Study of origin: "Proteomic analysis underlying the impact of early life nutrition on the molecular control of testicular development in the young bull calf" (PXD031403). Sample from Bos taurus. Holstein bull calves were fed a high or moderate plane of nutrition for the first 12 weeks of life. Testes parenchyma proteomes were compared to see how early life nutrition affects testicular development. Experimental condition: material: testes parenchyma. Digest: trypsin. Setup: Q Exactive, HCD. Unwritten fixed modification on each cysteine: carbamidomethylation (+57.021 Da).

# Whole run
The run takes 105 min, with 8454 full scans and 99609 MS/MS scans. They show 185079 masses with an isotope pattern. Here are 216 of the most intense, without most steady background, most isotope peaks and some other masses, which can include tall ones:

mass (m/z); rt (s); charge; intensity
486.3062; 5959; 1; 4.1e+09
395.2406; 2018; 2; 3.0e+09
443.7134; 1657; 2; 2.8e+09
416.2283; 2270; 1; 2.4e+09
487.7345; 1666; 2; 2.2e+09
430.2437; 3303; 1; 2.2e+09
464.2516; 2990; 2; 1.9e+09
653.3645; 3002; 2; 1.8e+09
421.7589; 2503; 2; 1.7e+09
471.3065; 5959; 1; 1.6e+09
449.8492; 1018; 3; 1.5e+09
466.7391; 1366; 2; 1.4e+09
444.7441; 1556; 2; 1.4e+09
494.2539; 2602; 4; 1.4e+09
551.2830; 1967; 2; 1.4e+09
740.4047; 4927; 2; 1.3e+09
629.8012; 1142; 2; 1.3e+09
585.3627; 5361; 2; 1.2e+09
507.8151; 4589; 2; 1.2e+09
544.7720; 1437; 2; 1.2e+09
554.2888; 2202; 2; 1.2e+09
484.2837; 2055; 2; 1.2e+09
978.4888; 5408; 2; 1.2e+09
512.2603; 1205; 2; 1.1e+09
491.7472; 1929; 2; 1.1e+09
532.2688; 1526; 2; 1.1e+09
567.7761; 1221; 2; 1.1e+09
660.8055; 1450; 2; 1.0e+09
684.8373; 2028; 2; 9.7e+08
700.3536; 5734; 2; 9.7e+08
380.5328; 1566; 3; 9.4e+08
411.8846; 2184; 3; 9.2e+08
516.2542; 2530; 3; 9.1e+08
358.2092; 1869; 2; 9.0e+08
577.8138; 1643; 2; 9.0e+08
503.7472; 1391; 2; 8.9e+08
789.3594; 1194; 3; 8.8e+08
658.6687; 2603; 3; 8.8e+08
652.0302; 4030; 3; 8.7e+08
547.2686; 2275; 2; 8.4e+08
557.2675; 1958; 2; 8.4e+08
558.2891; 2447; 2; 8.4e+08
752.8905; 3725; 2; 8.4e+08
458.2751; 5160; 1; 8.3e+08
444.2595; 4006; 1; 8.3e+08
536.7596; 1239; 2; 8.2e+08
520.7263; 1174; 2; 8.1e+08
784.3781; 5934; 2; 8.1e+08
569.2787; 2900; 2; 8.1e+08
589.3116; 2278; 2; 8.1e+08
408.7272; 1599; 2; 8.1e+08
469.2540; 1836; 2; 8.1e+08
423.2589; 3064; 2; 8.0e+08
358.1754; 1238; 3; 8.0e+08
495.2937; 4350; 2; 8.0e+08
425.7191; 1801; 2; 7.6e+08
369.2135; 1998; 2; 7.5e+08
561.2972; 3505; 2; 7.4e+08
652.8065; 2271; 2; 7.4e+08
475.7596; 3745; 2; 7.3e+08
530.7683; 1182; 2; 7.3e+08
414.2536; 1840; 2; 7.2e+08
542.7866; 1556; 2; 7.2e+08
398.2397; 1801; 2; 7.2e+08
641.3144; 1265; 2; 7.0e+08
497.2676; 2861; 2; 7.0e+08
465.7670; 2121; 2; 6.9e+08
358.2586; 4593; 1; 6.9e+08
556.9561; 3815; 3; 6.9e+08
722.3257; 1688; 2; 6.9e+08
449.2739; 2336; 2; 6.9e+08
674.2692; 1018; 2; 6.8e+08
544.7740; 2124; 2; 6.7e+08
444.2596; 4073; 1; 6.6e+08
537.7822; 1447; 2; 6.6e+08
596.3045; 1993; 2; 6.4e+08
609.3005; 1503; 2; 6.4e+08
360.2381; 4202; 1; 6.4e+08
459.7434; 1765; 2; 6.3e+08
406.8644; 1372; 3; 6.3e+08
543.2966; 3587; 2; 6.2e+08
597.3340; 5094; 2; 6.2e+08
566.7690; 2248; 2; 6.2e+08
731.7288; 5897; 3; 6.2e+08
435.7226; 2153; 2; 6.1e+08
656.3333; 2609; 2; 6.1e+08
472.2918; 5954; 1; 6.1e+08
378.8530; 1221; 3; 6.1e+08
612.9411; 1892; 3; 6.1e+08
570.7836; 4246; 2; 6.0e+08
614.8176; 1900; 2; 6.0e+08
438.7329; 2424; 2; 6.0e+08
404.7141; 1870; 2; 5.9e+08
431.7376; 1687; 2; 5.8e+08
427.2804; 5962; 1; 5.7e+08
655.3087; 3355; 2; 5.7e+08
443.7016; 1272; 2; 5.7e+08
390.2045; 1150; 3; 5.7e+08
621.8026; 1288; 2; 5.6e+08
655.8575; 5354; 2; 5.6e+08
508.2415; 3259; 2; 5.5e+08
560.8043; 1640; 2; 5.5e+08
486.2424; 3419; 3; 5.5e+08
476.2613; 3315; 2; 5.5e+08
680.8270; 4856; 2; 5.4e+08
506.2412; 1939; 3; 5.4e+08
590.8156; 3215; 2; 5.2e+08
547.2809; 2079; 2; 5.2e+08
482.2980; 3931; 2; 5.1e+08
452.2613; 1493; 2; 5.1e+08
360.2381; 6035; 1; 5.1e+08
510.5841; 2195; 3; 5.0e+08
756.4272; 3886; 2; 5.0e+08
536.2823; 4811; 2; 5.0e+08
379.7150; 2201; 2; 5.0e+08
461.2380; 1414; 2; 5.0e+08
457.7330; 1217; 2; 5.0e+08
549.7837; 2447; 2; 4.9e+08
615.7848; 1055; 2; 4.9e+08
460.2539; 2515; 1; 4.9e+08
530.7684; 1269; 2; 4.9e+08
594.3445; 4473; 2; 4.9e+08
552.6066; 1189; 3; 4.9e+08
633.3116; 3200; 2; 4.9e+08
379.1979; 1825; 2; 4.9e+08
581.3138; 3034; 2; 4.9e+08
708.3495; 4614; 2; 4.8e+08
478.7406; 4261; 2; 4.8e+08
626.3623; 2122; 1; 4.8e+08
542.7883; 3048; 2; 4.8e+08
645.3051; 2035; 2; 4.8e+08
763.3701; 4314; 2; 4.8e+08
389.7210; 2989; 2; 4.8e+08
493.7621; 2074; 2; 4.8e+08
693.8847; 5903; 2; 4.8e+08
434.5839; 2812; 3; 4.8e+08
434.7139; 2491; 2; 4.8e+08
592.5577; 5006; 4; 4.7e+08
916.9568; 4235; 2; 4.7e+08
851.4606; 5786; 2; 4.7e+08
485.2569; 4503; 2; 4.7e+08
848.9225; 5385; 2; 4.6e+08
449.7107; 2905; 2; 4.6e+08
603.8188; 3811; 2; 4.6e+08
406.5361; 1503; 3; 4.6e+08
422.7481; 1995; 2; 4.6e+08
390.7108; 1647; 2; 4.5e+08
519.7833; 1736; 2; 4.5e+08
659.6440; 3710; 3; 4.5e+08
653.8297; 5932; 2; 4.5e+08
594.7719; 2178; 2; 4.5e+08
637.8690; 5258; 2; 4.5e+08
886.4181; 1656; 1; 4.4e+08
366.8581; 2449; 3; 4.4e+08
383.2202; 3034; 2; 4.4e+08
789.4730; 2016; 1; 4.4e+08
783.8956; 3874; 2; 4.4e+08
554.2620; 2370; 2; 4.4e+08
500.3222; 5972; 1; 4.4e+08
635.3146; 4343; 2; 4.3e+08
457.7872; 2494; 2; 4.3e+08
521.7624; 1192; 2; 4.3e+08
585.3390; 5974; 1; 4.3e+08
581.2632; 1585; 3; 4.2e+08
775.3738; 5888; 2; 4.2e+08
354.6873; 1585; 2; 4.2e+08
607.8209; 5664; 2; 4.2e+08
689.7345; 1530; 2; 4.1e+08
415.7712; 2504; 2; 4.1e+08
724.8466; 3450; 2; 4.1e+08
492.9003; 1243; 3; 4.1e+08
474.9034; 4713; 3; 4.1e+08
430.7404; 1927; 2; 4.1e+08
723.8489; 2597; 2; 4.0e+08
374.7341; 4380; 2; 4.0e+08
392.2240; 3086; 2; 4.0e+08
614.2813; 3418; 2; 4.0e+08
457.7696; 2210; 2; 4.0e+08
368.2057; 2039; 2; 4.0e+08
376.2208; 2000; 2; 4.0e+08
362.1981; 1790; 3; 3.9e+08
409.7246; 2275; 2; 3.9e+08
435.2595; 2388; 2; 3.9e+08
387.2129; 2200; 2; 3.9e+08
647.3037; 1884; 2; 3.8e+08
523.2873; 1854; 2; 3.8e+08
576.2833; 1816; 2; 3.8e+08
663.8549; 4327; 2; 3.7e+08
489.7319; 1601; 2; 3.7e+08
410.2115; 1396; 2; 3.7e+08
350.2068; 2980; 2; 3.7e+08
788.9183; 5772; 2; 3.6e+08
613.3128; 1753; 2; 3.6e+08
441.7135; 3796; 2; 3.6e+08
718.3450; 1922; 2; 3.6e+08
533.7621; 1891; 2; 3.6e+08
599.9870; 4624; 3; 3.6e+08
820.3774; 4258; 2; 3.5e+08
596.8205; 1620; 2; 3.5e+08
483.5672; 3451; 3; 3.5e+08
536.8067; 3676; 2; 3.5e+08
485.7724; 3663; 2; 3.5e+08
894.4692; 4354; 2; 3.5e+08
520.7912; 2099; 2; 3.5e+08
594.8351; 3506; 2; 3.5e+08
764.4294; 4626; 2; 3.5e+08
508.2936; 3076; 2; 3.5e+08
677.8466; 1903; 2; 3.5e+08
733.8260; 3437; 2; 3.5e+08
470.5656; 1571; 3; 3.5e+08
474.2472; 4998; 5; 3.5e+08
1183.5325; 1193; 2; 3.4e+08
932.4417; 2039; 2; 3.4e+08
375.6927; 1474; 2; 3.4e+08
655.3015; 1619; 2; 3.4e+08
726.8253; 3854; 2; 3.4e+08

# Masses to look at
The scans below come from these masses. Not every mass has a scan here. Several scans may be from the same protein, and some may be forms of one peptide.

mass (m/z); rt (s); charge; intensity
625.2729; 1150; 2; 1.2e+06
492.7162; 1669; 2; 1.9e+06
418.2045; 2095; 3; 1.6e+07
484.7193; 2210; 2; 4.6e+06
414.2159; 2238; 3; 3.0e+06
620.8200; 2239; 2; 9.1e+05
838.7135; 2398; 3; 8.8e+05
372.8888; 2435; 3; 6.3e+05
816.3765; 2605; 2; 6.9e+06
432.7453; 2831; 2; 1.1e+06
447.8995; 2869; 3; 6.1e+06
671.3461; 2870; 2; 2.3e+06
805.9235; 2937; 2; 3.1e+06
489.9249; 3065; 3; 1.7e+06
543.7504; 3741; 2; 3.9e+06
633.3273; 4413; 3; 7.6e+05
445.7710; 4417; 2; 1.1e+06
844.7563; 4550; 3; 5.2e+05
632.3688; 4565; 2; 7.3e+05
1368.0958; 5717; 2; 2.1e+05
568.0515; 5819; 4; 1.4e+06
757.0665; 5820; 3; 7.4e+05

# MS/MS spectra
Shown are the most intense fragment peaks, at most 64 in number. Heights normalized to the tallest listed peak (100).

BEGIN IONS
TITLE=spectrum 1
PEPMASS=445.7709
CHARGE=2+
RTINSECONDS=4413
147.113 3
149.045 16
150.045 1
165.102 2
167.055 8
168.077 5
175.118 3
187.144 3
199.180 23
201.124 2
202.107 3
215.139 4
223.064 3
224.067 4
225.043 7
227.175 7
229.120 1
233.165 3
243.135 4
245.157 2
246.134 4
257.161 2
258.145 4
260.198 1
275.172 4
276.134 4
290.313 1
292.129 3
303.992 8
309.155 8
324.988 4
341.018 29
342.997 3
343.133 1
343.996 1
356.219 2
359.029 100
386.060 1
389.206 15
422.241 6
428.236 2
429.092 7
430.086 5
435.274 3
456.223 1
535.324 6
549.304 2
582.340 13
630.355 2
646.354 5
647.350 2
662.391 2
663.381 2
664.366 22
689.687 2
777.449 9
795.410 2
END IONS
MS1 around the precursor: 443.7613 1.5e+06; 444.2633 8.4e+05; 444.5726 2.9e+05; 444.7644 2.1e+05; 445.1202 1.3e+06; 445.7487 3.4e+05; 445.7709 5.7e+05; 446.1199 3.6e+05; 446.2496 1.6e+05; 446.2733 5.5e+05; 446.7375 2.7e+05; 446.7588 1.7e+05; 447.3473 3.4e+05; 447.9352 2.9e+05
Annotation: 147.113 y1 +K; 275.172 y2 +Q; 422.241 y3 +F; 535.324 y4 +L; 664.366 y5 +E; 777.449 y6 +L; 227.175 b2 +LL; 356.219 b3 +E; 257.161 y2-H2O; 258.145 y2-NH3; 646.354 y5-H2O; 199.180 a2
Rank 1: LLELFQK
Conf.: 99%

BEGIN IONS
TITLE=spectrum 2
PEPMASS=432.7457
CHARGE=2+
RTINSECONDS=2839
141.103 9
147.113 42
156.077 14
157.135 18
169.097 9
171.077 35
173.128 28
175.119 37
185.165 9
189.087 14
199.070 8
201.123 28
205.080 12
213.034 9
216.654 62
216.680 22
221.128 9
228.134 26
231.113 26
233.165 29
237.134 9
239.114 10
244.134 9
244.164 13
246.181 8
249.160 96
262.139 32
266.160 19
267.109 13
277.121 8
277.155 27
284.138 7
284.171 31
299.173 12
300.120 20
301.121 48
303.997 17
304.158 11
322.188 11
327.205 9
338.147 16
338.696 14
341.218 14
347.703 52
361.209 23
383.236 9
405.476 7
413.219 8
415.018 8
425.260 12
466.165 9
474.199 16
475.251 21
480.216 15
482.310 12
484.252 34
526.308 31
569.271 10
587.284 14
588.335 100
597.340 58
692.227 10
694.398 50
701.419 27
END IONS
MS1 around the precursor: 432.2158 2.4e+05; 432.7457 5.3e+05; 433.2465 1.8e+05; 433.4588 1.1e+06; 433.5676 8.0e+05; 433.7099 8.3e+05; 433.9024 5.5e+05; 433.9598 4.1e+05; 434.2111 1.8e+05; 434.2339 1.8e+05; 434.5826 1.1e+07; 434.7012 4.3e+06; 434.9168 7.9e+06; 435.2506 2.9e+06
Annotation: 147.113 y1 +K; 262.139 y2 +D; 361.209 y3 +V; 475.251 y4 +N; 588.335 y5 +L; 701.419 y6 +L; 277.155 b2 +YL; 249.160 a2; 327.205 int LNV; 341.218 int LLN
Rank 1: YLLNVDK
Conf.: 99%

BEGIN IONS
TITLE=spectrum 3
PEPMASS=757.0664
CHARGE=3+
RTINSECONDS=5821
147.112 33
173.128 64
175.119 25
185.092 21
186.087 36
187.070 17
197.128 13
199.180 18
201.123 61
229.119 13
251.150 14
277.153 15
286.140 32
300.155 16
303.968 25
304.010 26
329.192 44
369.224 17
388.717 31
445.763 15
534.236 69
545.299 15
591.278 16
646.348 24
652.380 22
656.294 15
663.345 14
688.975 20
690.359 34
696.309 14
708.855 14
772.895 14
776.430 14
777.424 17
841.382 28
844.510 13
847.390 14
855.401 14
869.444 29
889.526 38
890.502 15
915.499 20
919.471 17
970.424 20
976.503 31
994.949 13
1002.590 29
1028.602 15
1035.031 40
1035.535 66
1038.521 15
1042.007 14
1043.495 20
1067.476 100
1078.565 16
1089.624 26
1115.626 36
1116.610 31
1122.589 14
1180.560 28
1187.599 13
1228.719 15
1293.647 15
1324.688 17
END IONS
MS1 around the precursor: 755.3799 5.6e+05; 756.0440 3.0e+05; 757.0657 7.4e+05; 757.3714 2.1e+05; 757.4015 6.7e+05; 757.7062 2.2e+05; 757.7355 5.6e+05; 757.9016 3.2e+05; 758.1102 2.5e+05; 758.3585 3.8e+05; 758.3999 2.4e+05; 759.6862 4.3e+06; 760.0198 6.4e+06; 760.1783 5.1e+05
Annotation: 147.112 y1 +K; 656.294 y6; 841.382 y8 +GQ; 970.424 y9 +E; 1067.476 y10 +P; 534.236 y10 2+; 1180.560 y11 +L; 1293.647 y12 +I; 1035.031 y19 2+; 690.359 y19 3+; 1078.565 y20 2+ +S; 201.123 b2 +IS; 1089.624 b10; 173.128 a2; 663.345 int PDTVLH; 1035.535 y19 2+ iso1
Rank 1: ISPDTVLHLILPEGQGGHEEK
Conf.: 90%

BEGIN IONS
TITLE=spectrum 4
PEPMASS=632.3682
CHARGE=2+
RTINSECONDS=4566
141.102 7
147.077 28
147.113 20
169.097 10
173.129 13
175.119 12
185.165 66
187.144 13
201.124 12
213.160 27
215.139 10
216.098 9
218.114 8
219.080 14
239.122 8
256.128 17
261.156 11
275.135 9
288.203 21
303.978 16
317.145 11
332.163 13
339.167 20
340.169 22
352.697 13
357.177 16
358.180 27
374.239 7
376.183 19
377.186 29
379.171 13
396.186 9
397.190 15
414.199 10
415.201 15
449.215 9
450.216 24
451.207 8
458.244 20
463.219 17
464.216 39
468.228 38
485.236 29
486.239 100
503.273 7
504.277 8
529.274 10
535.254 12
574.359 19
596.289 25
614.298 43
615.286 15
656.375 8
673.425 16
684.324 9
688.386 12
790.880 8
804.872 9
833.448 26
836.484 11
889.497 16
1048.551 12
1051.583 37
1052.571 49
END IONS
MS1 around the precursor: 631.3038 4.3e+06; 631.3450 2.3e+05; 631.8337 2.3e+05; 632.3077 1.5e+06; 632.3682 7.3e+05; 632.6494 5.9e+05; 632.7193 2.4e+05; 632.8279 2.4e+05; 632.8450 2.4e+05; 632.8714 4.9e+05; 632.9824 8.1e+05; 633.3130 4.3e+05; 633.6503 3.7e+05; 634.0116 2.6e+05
Annotation: 147.113 y1 +K; 261.156 y2 +N; 374.239 y3 +L; 574.359 y5 +SL; 673.425 y6 +V; 836.484 y7 +Y; 1051.583 y9 +TN; 213.160 b2 +LV; 185.165 a2
Rank 1: LVTNYVSLLNK
Conf.: 99%

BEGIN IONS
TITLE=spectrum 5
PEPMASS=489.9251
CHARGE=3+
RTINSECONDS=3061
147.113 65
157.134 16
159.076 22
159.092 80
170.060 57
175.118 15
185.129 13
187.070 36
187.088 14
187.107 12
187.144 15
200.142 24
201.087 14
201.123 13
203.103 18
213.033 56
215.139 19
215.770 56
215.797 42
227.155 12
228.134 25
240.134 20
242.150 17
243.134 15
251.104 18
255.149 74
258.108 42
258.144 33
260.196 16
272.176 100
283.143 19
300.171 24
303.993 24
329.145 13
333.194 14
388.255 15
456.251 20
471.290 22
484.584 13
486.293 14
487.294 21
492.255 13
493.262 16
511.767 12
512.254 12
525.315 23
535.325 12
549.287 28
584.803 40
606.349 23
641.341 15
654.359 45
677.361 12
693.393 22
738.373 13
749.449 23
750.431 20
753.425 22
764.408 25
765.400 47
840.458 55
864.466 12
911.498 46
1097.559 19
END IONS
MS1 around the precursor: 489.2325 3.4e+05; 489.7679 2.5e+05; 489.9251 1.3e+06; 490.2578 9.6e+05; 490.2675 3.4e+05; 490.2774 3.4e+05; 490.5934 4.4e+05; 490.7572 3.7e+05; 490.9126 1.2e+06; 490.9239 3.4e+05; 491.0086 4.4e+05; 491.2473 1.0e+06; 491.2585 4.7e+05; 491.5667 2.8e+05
Annotation: 147.113 y1 +K; 388.255 y3 +LQ; 525.315 y4 +H; 654.359 y5 +E; 753.425 y6 +V; 840.458 y7 +S; 911.498 y8 +A; 456.251 y8 2+; 1097.559 y10 +GE; 549.287 y10 2+; 584.803 y11 2+ +A; 641.341 y12 2+ +L; 300.171 b2 +WL; 258.144 y2-NH3; 511.767 y9-H2O 2+; 512.254 y9-NH3 2+; 272.176 a2; 242.150 int LAG; 258.108 int AGE; 329.145 int AGEA; 159.092 Imm-W
Rank 1: WLAGEASVEHLQK
Conf.: 99%

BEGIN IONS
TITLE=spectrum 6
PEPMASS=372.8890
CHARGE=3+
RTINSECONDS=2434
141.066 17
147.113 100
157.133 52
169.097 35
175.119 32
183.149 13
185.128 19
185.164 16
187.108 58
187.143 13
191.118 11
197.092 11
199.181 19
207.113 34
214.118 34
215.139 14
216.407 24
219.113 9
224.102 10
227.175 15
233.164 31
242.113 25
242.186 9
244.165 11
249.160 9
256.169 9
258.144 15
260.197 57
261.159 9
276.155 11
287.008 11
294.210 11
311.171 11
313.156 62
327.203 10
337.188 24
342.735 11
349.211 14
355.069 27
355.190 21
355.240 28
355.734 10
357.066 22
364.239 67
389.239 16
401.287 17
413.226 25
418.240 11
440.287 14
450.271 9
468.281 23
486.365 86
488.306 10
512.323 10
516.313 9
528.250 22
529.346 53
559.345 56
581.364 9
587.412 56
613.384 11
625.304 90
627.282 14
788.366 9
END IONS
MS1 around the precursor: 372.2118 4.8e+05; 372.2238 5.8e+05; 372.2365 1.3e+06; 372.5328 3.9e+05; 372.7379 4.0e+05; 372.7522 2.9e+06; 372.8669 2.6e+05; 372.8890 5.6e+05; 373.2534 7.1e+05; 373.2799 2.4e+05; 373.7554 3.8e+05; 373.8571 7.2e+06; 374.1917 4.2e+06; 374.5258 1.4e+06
Annotation: 147.113 y1 +K; 244.165 y2 +P; 418.240 y8 2+; 349.211 y10 3+ +PI; 169.097 b2 +AP
Rank 1: APIGGINHLPK
Conf.: 60%
Likely interfering peptide: LFAYPDTHR (3+), giving 175.119 y1; 261.159 b2; 413.226 y3; 528.250 y4; 625.304 y5; 788.366 y6

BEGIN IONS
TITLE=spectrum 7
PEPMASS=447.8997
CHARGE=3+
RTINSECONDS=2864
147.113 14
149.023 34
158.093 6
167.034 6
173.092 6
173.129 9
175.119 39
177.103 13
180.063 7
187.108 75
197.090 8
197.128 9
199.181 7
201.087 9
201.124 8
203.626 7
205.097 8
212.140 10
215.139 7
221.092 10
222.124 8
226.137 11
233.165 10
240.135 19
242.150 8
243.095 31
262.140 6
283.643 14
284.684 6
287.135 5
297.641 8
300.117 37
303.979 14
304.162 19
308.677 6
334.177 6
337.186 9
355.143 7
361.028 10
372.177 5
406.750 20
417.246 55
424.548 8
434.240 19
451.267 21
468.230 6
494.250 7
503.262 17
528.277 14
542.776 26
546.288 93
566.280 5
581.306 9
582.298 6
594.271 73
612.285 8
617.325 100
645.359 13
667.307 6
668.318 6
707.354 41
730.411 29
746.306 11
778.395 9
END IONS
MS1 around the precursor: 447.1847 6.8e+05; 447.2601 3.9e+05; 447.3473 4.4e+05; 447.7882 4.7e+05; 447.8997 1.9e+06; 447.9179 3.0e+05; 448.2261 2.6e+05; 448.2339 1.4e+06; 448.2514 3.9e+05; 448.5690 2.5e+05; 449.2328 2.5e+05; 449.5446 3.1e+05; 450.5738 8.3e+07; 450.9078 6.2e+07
Annotation: 175.119 y1 +R; 304.162 y2 +E; 417.246 y3 +L; 546.288 y4 +E; 617.325 y5 +A; 730.411 y6 +L; 494.250 y8 2+ +PC; 542.776 y9 2+ +P; 612.285 b5; 158.093 y1-NH3; 287.135 y2-NH3; 528.277 y4-H2O; 240.135 b2-H2O; 337.186 b3-H2O; 434.240 b4-H2O; 594.271 b5-H2O; 297.641 b5-H2O 2+; 707.354 b6-H2O; 778.395 b7-H2O; 173.092 int AE-CO; 201.087 int AE; 355.143 int PPC; 372.177 int ELE; 468.230 int PPCL
Rank 1: EKPPCLAELER
Conf.: 99%

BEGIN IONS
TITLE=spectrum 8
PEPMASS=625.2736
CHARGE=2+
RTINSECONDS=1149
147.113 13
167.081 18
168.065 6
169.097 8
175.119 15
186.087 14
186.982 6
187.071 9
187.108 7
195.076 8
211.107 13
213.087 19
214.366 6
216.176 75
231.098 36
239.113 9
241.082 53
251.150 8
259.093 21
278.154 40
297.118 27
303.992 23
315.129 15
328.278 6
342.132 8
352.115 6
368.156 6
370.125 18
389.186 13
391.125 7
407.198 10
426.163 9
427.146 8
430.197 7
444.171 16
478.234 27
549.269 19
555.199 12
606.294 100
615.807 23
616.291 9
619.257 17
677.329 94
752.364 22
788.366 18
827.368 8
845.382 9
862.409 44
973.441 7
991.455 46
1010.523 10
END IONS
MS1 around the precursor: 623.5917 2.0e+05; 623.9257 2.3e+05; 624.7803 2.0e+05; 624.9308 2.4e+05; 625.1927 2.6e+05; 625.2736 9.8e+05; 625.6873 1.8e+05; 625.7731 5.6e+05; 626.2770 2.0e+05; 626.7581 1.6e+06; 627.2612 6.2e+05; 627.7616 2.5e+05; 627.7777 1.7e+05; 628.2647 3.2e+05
Annotation: 147.113 y1 +K; 278.154 y2 +M; 407.198 y3 +E; 478.234 y4 +A; 549.269 y5 +A; 606.294 y6 +G; 677.329 y7 +A; 862.409 y9 +GQ; 991.455 y10 +E; 259.093 b2 +EE; 389.186 y3-H2O; 788.366 y8-NH3; 845.382 y9-NH3; 973.441 y10-H2O; 241.082 b2-H2O; 370.125 b3-H2O; 427.146 b4-H2O; 231.098 a2; 186.087 int GQ; 187.071 int EG; 297.118 int EGQ-H2O; 315.129 int EGQ; 444.171 int EEGQ
Rank 1: EEEGQAGAAEMK
Conf.: 99%

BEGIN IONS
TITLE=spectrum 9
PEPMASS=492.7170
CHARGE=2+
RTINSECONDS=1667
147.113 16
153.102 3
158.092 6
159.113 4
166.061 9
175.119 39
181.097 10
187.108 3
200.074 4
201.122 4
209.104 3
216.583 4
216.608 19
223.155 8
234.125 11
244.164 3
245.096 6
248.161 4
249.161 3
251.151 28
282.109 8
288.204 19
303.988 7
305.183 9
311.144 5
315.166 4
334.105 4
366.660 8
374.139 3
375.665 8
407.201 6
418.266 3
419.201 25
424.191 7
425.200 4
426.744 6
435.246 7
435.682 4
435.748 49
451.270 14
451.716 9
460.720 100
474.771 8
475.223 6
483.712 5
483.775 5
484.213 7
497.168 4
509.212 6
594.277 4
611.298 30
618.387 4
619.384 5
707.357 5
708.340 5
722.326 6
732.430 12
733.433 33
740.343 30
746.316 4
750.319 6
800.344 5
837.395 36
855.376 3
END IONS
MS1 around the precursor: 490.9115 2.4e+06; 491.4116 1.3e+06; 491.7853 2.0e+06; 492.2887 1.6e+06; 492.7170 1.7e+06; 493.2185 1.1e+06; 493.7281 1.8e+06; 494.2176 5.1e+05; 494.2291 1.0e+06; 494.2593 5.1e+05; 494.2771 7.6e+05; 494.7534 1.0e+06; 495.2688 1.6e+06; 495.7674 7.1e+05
Annotation: 175.119 y1 +R; 288.204 y2 +I; 451.270 y3 +Y; 611.298 y4 +C; 740.343 y5 +E; 837.395 y6 +P; 419.201 y6 2+; 245.096 b2 +M[+15.9949]P; 374.139 b3 +E; 158.092 y1-NH3; 594.277 y4-NH3; 722.326 y5-H2O; 181.097 b2-CH4SO; 746.316 b6-CH4SO; 460.720 precursor-CH4SO 2+; 483.712 precursor-H2O 2+
Rank 1: M[+15.9949]PECYIR
Conf.: 99%
Likely interfering peptide: LHNSLIGTK (2+), giving 147.113 y1; 248.161 y2; 251.151 b2; 305.183 y3; 418.266 y4; 618.387 y6; 732.430 y7

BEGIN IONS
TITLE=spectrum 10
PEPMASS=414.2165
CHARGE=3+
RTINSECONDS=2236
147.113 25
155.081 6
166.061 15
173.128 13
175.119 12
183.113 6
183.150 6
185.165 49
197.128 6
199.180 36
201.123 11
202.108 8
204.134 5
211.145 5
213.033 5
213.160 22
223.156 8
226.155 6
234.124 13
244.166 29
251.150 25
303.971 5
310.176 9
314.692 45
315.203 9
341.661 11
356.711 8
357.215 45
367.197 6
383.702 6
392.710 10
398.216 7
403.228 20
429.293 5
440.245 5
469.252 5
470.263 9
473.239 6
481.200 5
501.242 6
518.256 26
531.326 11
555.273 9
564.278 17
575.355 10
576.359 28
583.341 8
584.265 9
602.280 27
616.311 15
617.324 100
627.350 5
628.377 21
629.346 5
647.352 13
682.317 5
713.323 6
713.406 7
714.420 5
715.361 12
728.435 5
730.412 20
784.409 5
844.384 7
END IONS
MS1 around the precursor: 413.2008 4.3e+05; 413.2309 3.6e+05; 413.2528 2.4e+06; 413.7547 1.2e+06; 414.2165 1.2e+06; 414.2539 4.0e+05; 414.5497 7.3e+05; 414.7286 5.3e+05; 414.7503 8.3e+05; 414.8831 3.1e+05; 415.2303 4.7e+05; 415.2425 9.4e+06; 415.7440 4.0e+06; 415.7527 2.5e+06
Annotation: 147.113 y1 +K; 647.352 y5; 784.409 y6 +H; 392.710 y6 2+; 564.278 y9 2+ +DDL; 629.346 y5-H2O; 383.702 y6-H2O 2+; 440.245 y7-H2O 2+; 555.273 y9-H2O 2+; 201.123 a2
Rank 1: LDDLHSLYHK
Conf.: 90%

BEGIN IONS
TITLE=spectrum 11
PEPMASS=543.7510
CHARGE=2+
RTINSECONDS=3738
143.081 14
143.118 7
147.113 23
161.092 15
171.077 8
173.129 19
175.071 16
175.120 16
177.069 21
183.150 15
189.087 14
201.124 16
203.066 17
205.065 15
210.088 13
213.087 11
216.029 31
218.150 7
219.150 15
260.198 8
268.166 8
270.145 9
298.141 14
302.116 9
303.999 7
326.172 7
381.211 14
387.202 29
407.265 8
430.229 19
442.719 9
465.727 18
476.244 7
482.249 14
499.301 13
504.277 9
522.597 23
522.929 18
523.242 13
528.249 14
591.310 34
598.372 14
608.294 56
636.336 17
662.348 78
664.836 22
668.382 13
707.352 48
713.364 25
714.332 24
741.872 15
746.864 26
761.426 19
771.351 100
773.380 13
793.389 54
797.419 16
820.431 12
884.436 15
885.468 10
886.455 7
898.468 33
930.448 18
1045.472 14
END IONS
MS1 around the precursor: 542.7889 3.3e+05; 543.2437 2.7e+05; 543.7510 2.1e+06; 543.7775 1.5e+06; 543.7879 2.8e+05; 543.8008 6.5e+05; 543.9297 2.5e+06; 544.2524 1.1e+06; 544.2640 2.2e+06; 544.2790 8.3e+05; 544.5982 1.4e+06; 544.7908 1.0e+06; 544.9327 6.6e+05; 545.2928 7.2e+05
Annotation: 147.113 y1 +K; 381.211 y3 +FS; 528.249 y4 +M[+15.9949]; 714.332 y5 +W; 771.351 y6 +G; 884.436 y7 +I; 442.719 y7 2+; 203.066 b2 +DS; 707.352 y6-CH4SO; 820.431 y7-CH4SO; 298.141 b3-H2O; 175.071 a2
Rank 1: DSIGWM[+15.9949]FSK
Conf.: 99%
Likely interfering peptide: M[+15.9949]GPLGLDHMASSIER (3+), giving 175.120 y1; 205.065 b2; 302.116 b3; 504.277 y4; 591.310 y5; 662.348 y6; 793.389 y7; 930.448 y8; 1045.472 y9

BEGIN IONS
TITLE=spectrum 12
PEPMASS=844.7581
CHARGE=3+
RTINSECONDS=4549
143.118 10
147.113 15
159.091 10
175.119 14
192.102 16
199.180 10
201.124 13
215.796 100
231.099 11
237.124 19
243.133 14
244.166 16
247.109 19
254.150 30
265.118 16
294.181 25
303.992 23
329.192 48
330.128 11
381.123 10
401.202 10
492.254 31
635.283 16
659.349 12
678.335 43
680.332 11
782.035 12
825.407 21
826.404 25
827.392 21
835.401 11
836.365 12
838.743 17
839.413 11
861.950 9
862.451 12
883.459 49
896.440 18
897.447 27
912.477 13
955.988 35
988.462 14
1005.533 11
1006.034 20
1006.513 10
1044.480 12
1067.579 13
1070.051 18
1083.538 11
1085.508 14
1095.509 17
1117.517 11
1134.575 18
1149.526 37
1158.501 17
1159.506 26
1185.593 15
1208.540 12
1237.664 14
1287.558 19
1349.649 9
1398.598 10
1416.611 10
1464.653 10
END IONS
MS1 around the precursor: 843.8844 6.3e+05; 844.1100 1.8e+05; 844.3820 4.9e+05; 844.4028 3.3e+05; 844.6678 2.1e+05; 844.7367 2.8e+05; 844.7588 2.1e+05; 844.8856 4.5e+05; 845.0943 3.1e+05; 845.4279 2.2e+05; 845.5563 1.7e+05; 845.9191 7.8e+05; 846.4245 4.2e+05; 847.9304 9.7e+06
Annotation: 147.113 y1 +K; 1237.664 y10; 861.950 y14 2+; 912.477 y15 2+ +T; 955.988 y16 2+ +S; 1005.533 y17 2+ +V; 1070.051 y18 2+ +E; 1134.575 y19 2+ +E; 265.118 b2 +YT; 1083.538 y9-NH3; 247.109 b2-H2O; 237.124 a2; 838.743 precursor-H2O 3+; 862.451 y14 2+ iso1; 1006.034 y17 2+ iso1
Rank 1: YTEEVSTMQLIHQNIYGHLQK
Conf.: 90%

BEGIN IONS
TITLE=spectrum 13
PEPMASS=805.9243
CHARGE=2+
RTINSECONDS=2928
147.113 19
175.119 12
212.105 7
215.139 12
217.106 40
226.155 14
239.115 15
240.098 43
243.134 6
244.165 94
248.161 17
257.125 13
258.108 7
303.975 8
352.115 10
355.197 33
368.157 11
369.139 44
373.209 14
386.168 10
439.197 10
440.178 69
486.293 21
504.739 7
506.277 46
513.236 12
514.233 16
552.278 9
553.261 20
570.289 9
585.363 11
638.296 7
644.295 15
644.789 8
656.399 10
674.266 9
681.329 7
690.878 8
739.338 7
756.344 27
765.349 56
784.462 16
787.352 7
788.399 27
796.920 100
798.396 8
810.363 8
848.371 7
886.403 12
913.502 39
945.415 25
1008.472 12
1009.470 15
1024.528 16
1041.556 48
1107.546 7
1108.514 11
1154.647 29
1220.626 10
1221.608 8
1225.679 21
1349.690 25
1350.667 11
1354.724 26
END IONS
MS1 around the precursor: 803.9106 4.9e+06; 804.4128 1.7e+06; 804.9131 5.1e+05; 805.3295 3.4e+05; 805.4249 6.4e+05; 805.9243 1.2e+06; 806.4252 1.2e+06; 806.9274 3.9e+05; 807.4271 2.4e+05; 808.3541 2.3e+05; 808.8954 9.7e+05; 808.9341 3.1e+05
Annotation: 147.113 y1 +K; 244.165 y2 +P; 373.209 y3 +E; 486.293 y4 +L; 585.363 y5 +V; 656.399 y6 +A; 784.462 y7 +Q; 913.502 y8 +E; 1041.556 y9 +Q; 1154.647 y10 +L; 1225.679 y11 +A; 1354.724 y12 +E; 257.125 b2 +QQ; 386.168 b3 +E; 570.289 b5 +AL; 226.155 y2-H2O; 355.197 y3-H2O; 1024.528 y9-NH3; 239.115 b2-H2O; 240.098 b2-NH3; 368.157 b3-H2O; 369.139 b3-NH3; 439.197 b4-H2O; 440.178 b4-NH3; 552.278 b5-H2O; 553.261 b5-NH3; 681.329 b6-NH3; 810.363 b7-NH3; 1008.472 b9-H2O; 1009.470 b9-NH3; 1107.546 b10-H2O; 1220.626 b11-H2O; 1221.608 b11-NH3; 1350.667 b12-NH3; 796.920 precursor-H2O 2+; 215.139 int LE-CO; 243.134 int LE; 258.108 int QE
Rank 1: QQEALQEQAVLEPK
Conf.: 99%

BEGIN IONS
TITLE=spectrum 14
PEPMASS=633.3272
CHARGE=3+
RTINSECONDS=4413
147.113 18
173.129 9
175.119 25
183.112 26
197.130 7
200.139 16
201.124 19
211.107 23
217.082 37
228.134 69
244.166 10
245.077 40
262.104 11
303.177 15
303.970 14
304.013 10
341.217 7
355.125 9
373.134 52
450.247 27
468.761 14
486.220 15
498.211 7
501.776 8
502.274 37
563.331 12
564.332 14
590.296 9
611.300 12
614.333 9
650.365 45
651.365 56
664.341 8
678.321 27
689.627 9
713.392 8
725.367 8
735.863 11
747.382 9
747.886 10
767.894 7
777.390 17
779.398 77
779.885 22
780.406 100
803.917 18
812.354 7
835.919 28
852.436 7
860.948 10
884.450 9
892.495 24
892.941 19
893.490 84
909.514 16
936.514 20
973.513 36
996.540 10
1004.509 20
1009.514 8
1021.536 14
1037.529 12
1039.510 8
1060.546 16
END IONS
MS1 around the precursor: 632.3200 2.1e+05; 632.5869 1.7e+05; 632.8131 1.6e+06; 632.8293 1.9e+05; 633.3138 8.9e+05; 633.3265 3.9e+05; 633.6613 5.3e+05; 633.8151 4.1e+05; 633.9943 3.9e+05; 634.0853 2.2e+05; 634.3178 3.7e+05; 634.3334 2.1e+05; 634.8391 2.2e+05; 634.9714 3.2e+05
Annotation: 175.119 y1 +R; 678.321 y5; 777.390 y6 +V; 973.513 y8 +PV; 1060.546 y9 +S; 735.863 y12 2+ +CIH; 835.919 y14 2+ +LS; 892.941 y15 2+ +N; 228.134 b2 +LN; 341.217 b3 +L; 713.392 y6-CH4SO; 909.514 y8-CH4SO; 996.540 y9-CH4SO; 590.296 y10-H2O 2+; 803.917 y14-CH4SO 2+; 860.948 y15-CH4SO 2+; 211.107 b2-NH3; 780.406 b14-NH3 2+; 200.139 a2; 498.211 int SCIH
Rank 1: LNLSCIHSPVVNELM[+15.9949]R
Conf.: 99%
Likely interfering peptide: DEQLESLFQR (2+), giving 245.077 b2; 303.177 y2; 373.134 b3; 450.247 y3; 486.220 b4; 563.331 y4; 650.365 y5

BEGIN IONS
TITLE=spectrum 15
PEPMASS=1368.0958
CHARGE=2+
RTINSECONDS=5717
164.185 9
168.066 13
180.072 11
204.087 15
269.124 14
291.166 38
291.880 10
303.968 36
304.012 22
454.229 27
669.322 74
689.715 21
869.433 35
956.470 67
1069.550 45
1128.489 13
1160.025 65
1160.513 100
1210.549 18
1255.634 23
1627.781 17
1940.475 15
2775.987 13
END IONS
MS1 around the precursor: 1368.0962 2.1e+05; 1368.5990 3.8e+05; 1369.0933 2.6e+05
Annotation: 291.166 y3 +SGK; 454.229 y4 +Y; 669.322 y6 +SQ; 869.433 y8 +SI; 956.470 y9 +S; 1069.550 y10 +L; 1255.634 y11 +W; 1627.781 y14 +DEQ; 1160.025 y20 2+; 1210.549 y21 2+ +T; 269.124 int PGN
Rank 1: EGETPGNFM[+15.9949]EDEQWLSSISQYSGK
Conf.: 90%

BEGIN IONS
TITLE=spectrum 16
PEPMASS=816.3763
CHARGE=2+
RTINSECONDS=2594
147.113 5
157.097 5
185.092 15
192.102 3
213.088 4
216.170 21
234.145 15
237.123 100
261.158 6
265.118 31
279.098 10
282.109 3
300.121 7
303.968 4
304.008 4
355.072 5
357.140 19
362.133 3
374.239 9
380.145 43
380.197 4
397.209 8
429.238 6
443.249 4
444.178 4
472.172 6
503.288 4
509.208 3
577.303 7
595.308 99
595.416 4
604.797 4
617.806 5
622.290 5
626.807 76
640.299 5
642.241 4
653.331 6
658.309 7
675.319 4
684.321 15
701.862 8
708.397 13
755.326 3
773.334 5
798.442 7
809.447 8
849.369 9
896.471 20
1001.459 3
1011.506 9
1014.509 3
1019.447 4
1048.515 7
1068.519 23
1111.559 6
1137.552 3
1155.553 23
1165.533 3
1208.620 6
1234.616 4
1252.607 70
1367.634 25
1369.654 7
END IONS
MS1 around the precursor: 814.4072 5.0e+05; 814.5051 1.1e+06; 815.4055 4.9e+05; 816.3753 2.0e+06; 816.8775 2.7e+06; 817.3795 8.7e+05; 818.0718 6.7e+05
Annotation: 147.113 y1 +K; 234.145 y2 +S; 397.209 y3 +Y; 595.308 y5 +PT; 708.397 y6 +L; 809.447 y7 +T; 896.471 y8 +S; 1011.506 y9 +D; 1068.519 y10 +G; 1155.553 y11 +S; 1252.607 y12 +P; 626.807 y12 2+; 1367.634 y13 +D; 684.321 y13 2+; 265.118 b2 +TY; 380.145 b3 +D; 577.303 y5-H2O; 1137.552 y11-H2O; 617.806 y12-H2O 2+; 675.319 y13-H2O 2+; 362.133 b3-H2O; 237.123 a2; 157.097 int PS-CO; 185.092 int PS; 213.088 int DP; 279.098 int YD; 282.109 int DPS-H2O; 300.121 int DPS; 357.140 int DPSG
Rank 1: TYDPSGDSTLPTYSK
Conf.: 99%

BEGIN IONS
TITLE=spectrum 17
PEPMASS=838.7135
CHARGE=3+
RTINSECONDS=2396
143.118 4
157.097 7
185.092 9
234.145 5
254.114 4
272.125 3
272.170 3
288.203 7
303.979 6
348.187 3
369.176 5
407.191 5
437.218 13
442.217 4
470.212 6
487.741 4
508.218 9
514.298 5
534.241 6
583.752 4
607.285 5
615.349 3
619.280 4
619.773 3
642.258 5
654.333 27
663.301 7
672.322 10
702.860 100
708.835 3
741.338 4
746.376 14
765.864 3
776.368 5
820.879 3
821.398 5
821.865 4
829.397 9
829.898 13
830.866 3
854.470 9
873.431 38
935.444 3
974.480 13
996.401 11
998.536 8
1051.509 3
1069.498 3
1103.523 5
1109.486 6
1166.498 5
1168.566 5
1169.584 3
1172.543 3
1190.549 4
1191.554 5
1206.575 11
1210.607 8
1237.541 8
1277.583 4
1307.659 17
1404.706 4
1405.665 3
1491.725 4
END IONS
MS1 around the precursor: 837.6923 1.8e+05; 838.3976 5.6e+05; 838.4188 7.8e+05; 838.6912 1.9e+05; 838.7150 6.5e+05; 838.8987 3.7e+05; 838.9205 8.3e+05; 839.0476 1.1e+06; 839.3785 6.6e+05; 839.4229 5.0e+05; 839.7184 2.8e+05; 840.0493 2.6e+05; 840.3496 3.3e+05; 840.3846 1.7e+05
Annotation: 234.145 y2 +SK; 663.301 y6; 776.368 y7 +L; 873.431 y8 +P; 437.218 y8 2+; 974.480 y9 +T; 487.741 y9 2+; 1103.523 y10 +E; 1190.549 y11 +S; 1277.583 y12 +S; 1405.665 y14 +GA; 996.401 b10; 1109.486 b11 +L; 1166.498 b12 +G; 583.752 b12 2+; 1237.541 b13 +A; 619.280 b13 2+; 1172.543 y11-H2O; 369.176 b4-H2O; 143.118 a2; 1191.554 y11 iso1
Rank 1: AVTDGHENGDLGASSETPLEDNASK
Conf.: 99%
Likely interfering peptide: SPSPPPDGSPAATPEIR (2+), giving 185.092 b2; 272.125 b3; 288.203 y2; 514.298 y4; 615.349 y5; 854.470 y8; 1210.607 y12; 1307.659 y13; 1404.706 y14

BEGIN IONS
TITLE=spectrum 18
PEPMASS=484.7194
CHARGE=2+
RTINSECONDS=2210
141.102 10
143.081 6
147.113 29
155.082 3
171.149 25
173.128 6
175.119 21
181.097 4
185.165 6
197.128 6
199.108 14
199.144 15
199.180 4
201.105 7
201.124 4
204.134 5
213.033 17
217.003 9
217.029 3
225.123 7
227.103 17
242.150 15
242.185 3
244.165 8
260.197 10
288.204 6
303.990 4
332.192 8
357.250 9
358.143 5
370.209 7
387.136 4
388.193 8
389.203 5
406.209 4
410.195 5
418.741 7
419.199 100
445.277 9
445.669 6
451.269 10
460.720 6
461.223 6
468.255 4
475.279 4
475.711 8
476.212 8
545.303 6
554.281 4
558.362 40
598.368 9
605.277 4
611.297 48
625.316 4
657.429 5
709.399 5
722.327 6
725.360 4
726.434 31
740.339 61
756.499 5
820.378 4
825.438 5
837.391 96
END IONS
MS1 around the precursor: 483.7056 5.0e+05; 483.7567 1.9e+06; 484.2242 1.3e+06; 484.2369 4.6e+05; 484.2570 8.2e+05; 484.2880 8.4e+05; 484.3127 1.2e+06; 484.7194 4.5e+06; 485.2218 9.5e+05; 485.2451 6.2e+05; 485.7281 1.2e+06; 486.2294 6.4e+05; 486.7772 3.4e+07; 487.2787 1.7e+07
Compared with scan 9, the neutral mass is about 16.00 Da lighter. Recurring here: that scan's y1, y2, y3, y4, y5, y6 and y6 2+. Shifted by that mass: scan 9's b3 to 358.143.
Annotation: 175.119 y1 +R; 288.204 y2 +I; 451.269 y3 +Y; 611.297 y4 +C; 740.339 y5 +E; 837.391 y6 +P; 419.199 y6 2+; 358.143 b3 +MPE; 722.327 y5-H2O; 410.195 y6-H2O 2+; 201.105 a2; 475.711 precursor-H2O 2+; 199.108 int PE-CO; 227.103 int PE; 387.136 int PEC; 476.212 precursor-H2O 2+ iso1
Rank 1: MPECYIR
Conf.: 99%

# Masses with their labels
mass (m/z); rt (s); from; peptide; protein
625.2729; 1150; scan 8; EEEGQAGAAEMK; CDK5RAP3
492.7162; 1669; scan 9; M[+15.9949]PECYIR; LSM4
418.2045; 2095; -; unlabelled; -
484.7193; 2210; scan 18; MPECYIR; LSM4
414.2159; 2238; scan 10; LDDLHSLYHK; GOPC
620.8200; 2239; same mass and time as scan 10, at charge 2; LDDLHSLYHK; GOPC
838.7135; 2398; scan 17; AVTDGHENGDLGASSETPLEDNASK; GOPC
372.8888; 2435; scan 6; APIGGINHLPK (uncertain); E3 ubiquitin-protein ligase RNF213 (A0A3Q1LV49), if the peptide is right
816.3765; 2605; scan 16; TYDPSGDSTLPTYSK; NOP58
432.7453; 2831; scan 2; YLLNVDK; E3 ubiquitin-protein ligase RNF213 (A0A3Q1LV49)
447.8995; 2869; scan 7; EKPPCLAELER; SPOCK2
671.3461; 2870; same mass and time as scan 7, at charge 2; EKPPCLAELER; SPOCK2
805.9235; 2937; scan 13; QQEALQEQAVLEPK; CDK5RAP3
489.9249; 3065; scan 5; WLAGEASVEHLQK; E3 ubiquitin-protein ligase RNF213 (A0A3Q1LV49)
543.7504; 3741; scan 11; DSIGWM[+15.9949]FSK; SPOCK2
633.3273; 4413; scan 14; LNLSCIHSPVVNELM[+15.9949]R; NOP58
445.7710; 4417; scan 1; LLELFQK; E3 ubiquitin-protein ligase RNF213 (A0A3Q1LV49)
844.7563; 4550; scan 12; YTEEVSTMQLIHQNIYGHLQK; E3 ubiquitin-protein ligase RNF213 (A0A3Q1LV49)
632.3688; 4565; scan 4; LVTNYVSLLNK; E3 ubiquitin-protein ligase RNF213 (A0A3Q1LV49)
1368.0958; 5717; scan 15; EGETPGNFM[+15.9949]EDEQWLSSISQYSGK; SPOCK2
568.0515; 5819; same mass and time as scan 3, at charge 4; ISPDTVLHLILPEGQGGHEEK; E3 ubiquitin-protein ligase RNF213 (A0A3Q1LV49)
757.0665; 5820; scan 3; ISPDTVLHLILPEGQGGHEEK; E3 ubiquitin-protein ligase RNF213 (A0A3Q1LV49)

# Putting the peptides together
- Scans 1, 2, 3, 4, 5 and 12: 6 peptides of E3 ubiquitin-protein ligase RNF213 (LOC509283, A0A3Q1LV49). These scans cover residues 800-806, 1598-1618, 3049-3069, 3772-3778, 3978-3988 and 4247-4259 of its 5229 residues. Scan 6 may belong here too.
- Scans 7, 11 and 15: 3 peptides of Testican-2 (SPOCK2, A0AAA9TT86). These scans cover residues 128-151, 345-353 and 406-416 of its 521 residues.
- Scans 8 and 13: 2 peptides of CDK5 regulatory subunit associated protein 3 (CDK5RAP3, Q0VCV3). These scans cover residues 147-158 and 457-470 of its 505 residues.
- Scans 10 and 17: 2 peptides of Golgi-associated PDZ and coiled-coil motif-containing protein (GOPC, E1BAX1). These scans cover residues 426-460 of its 463 residues.
- Scans 14 and 16: 2 peptides of Nucleolar protein 58 (NOP58, A0AAA9S0J8). These scans cover residues 119-134 and 444-458 of its 556 residues.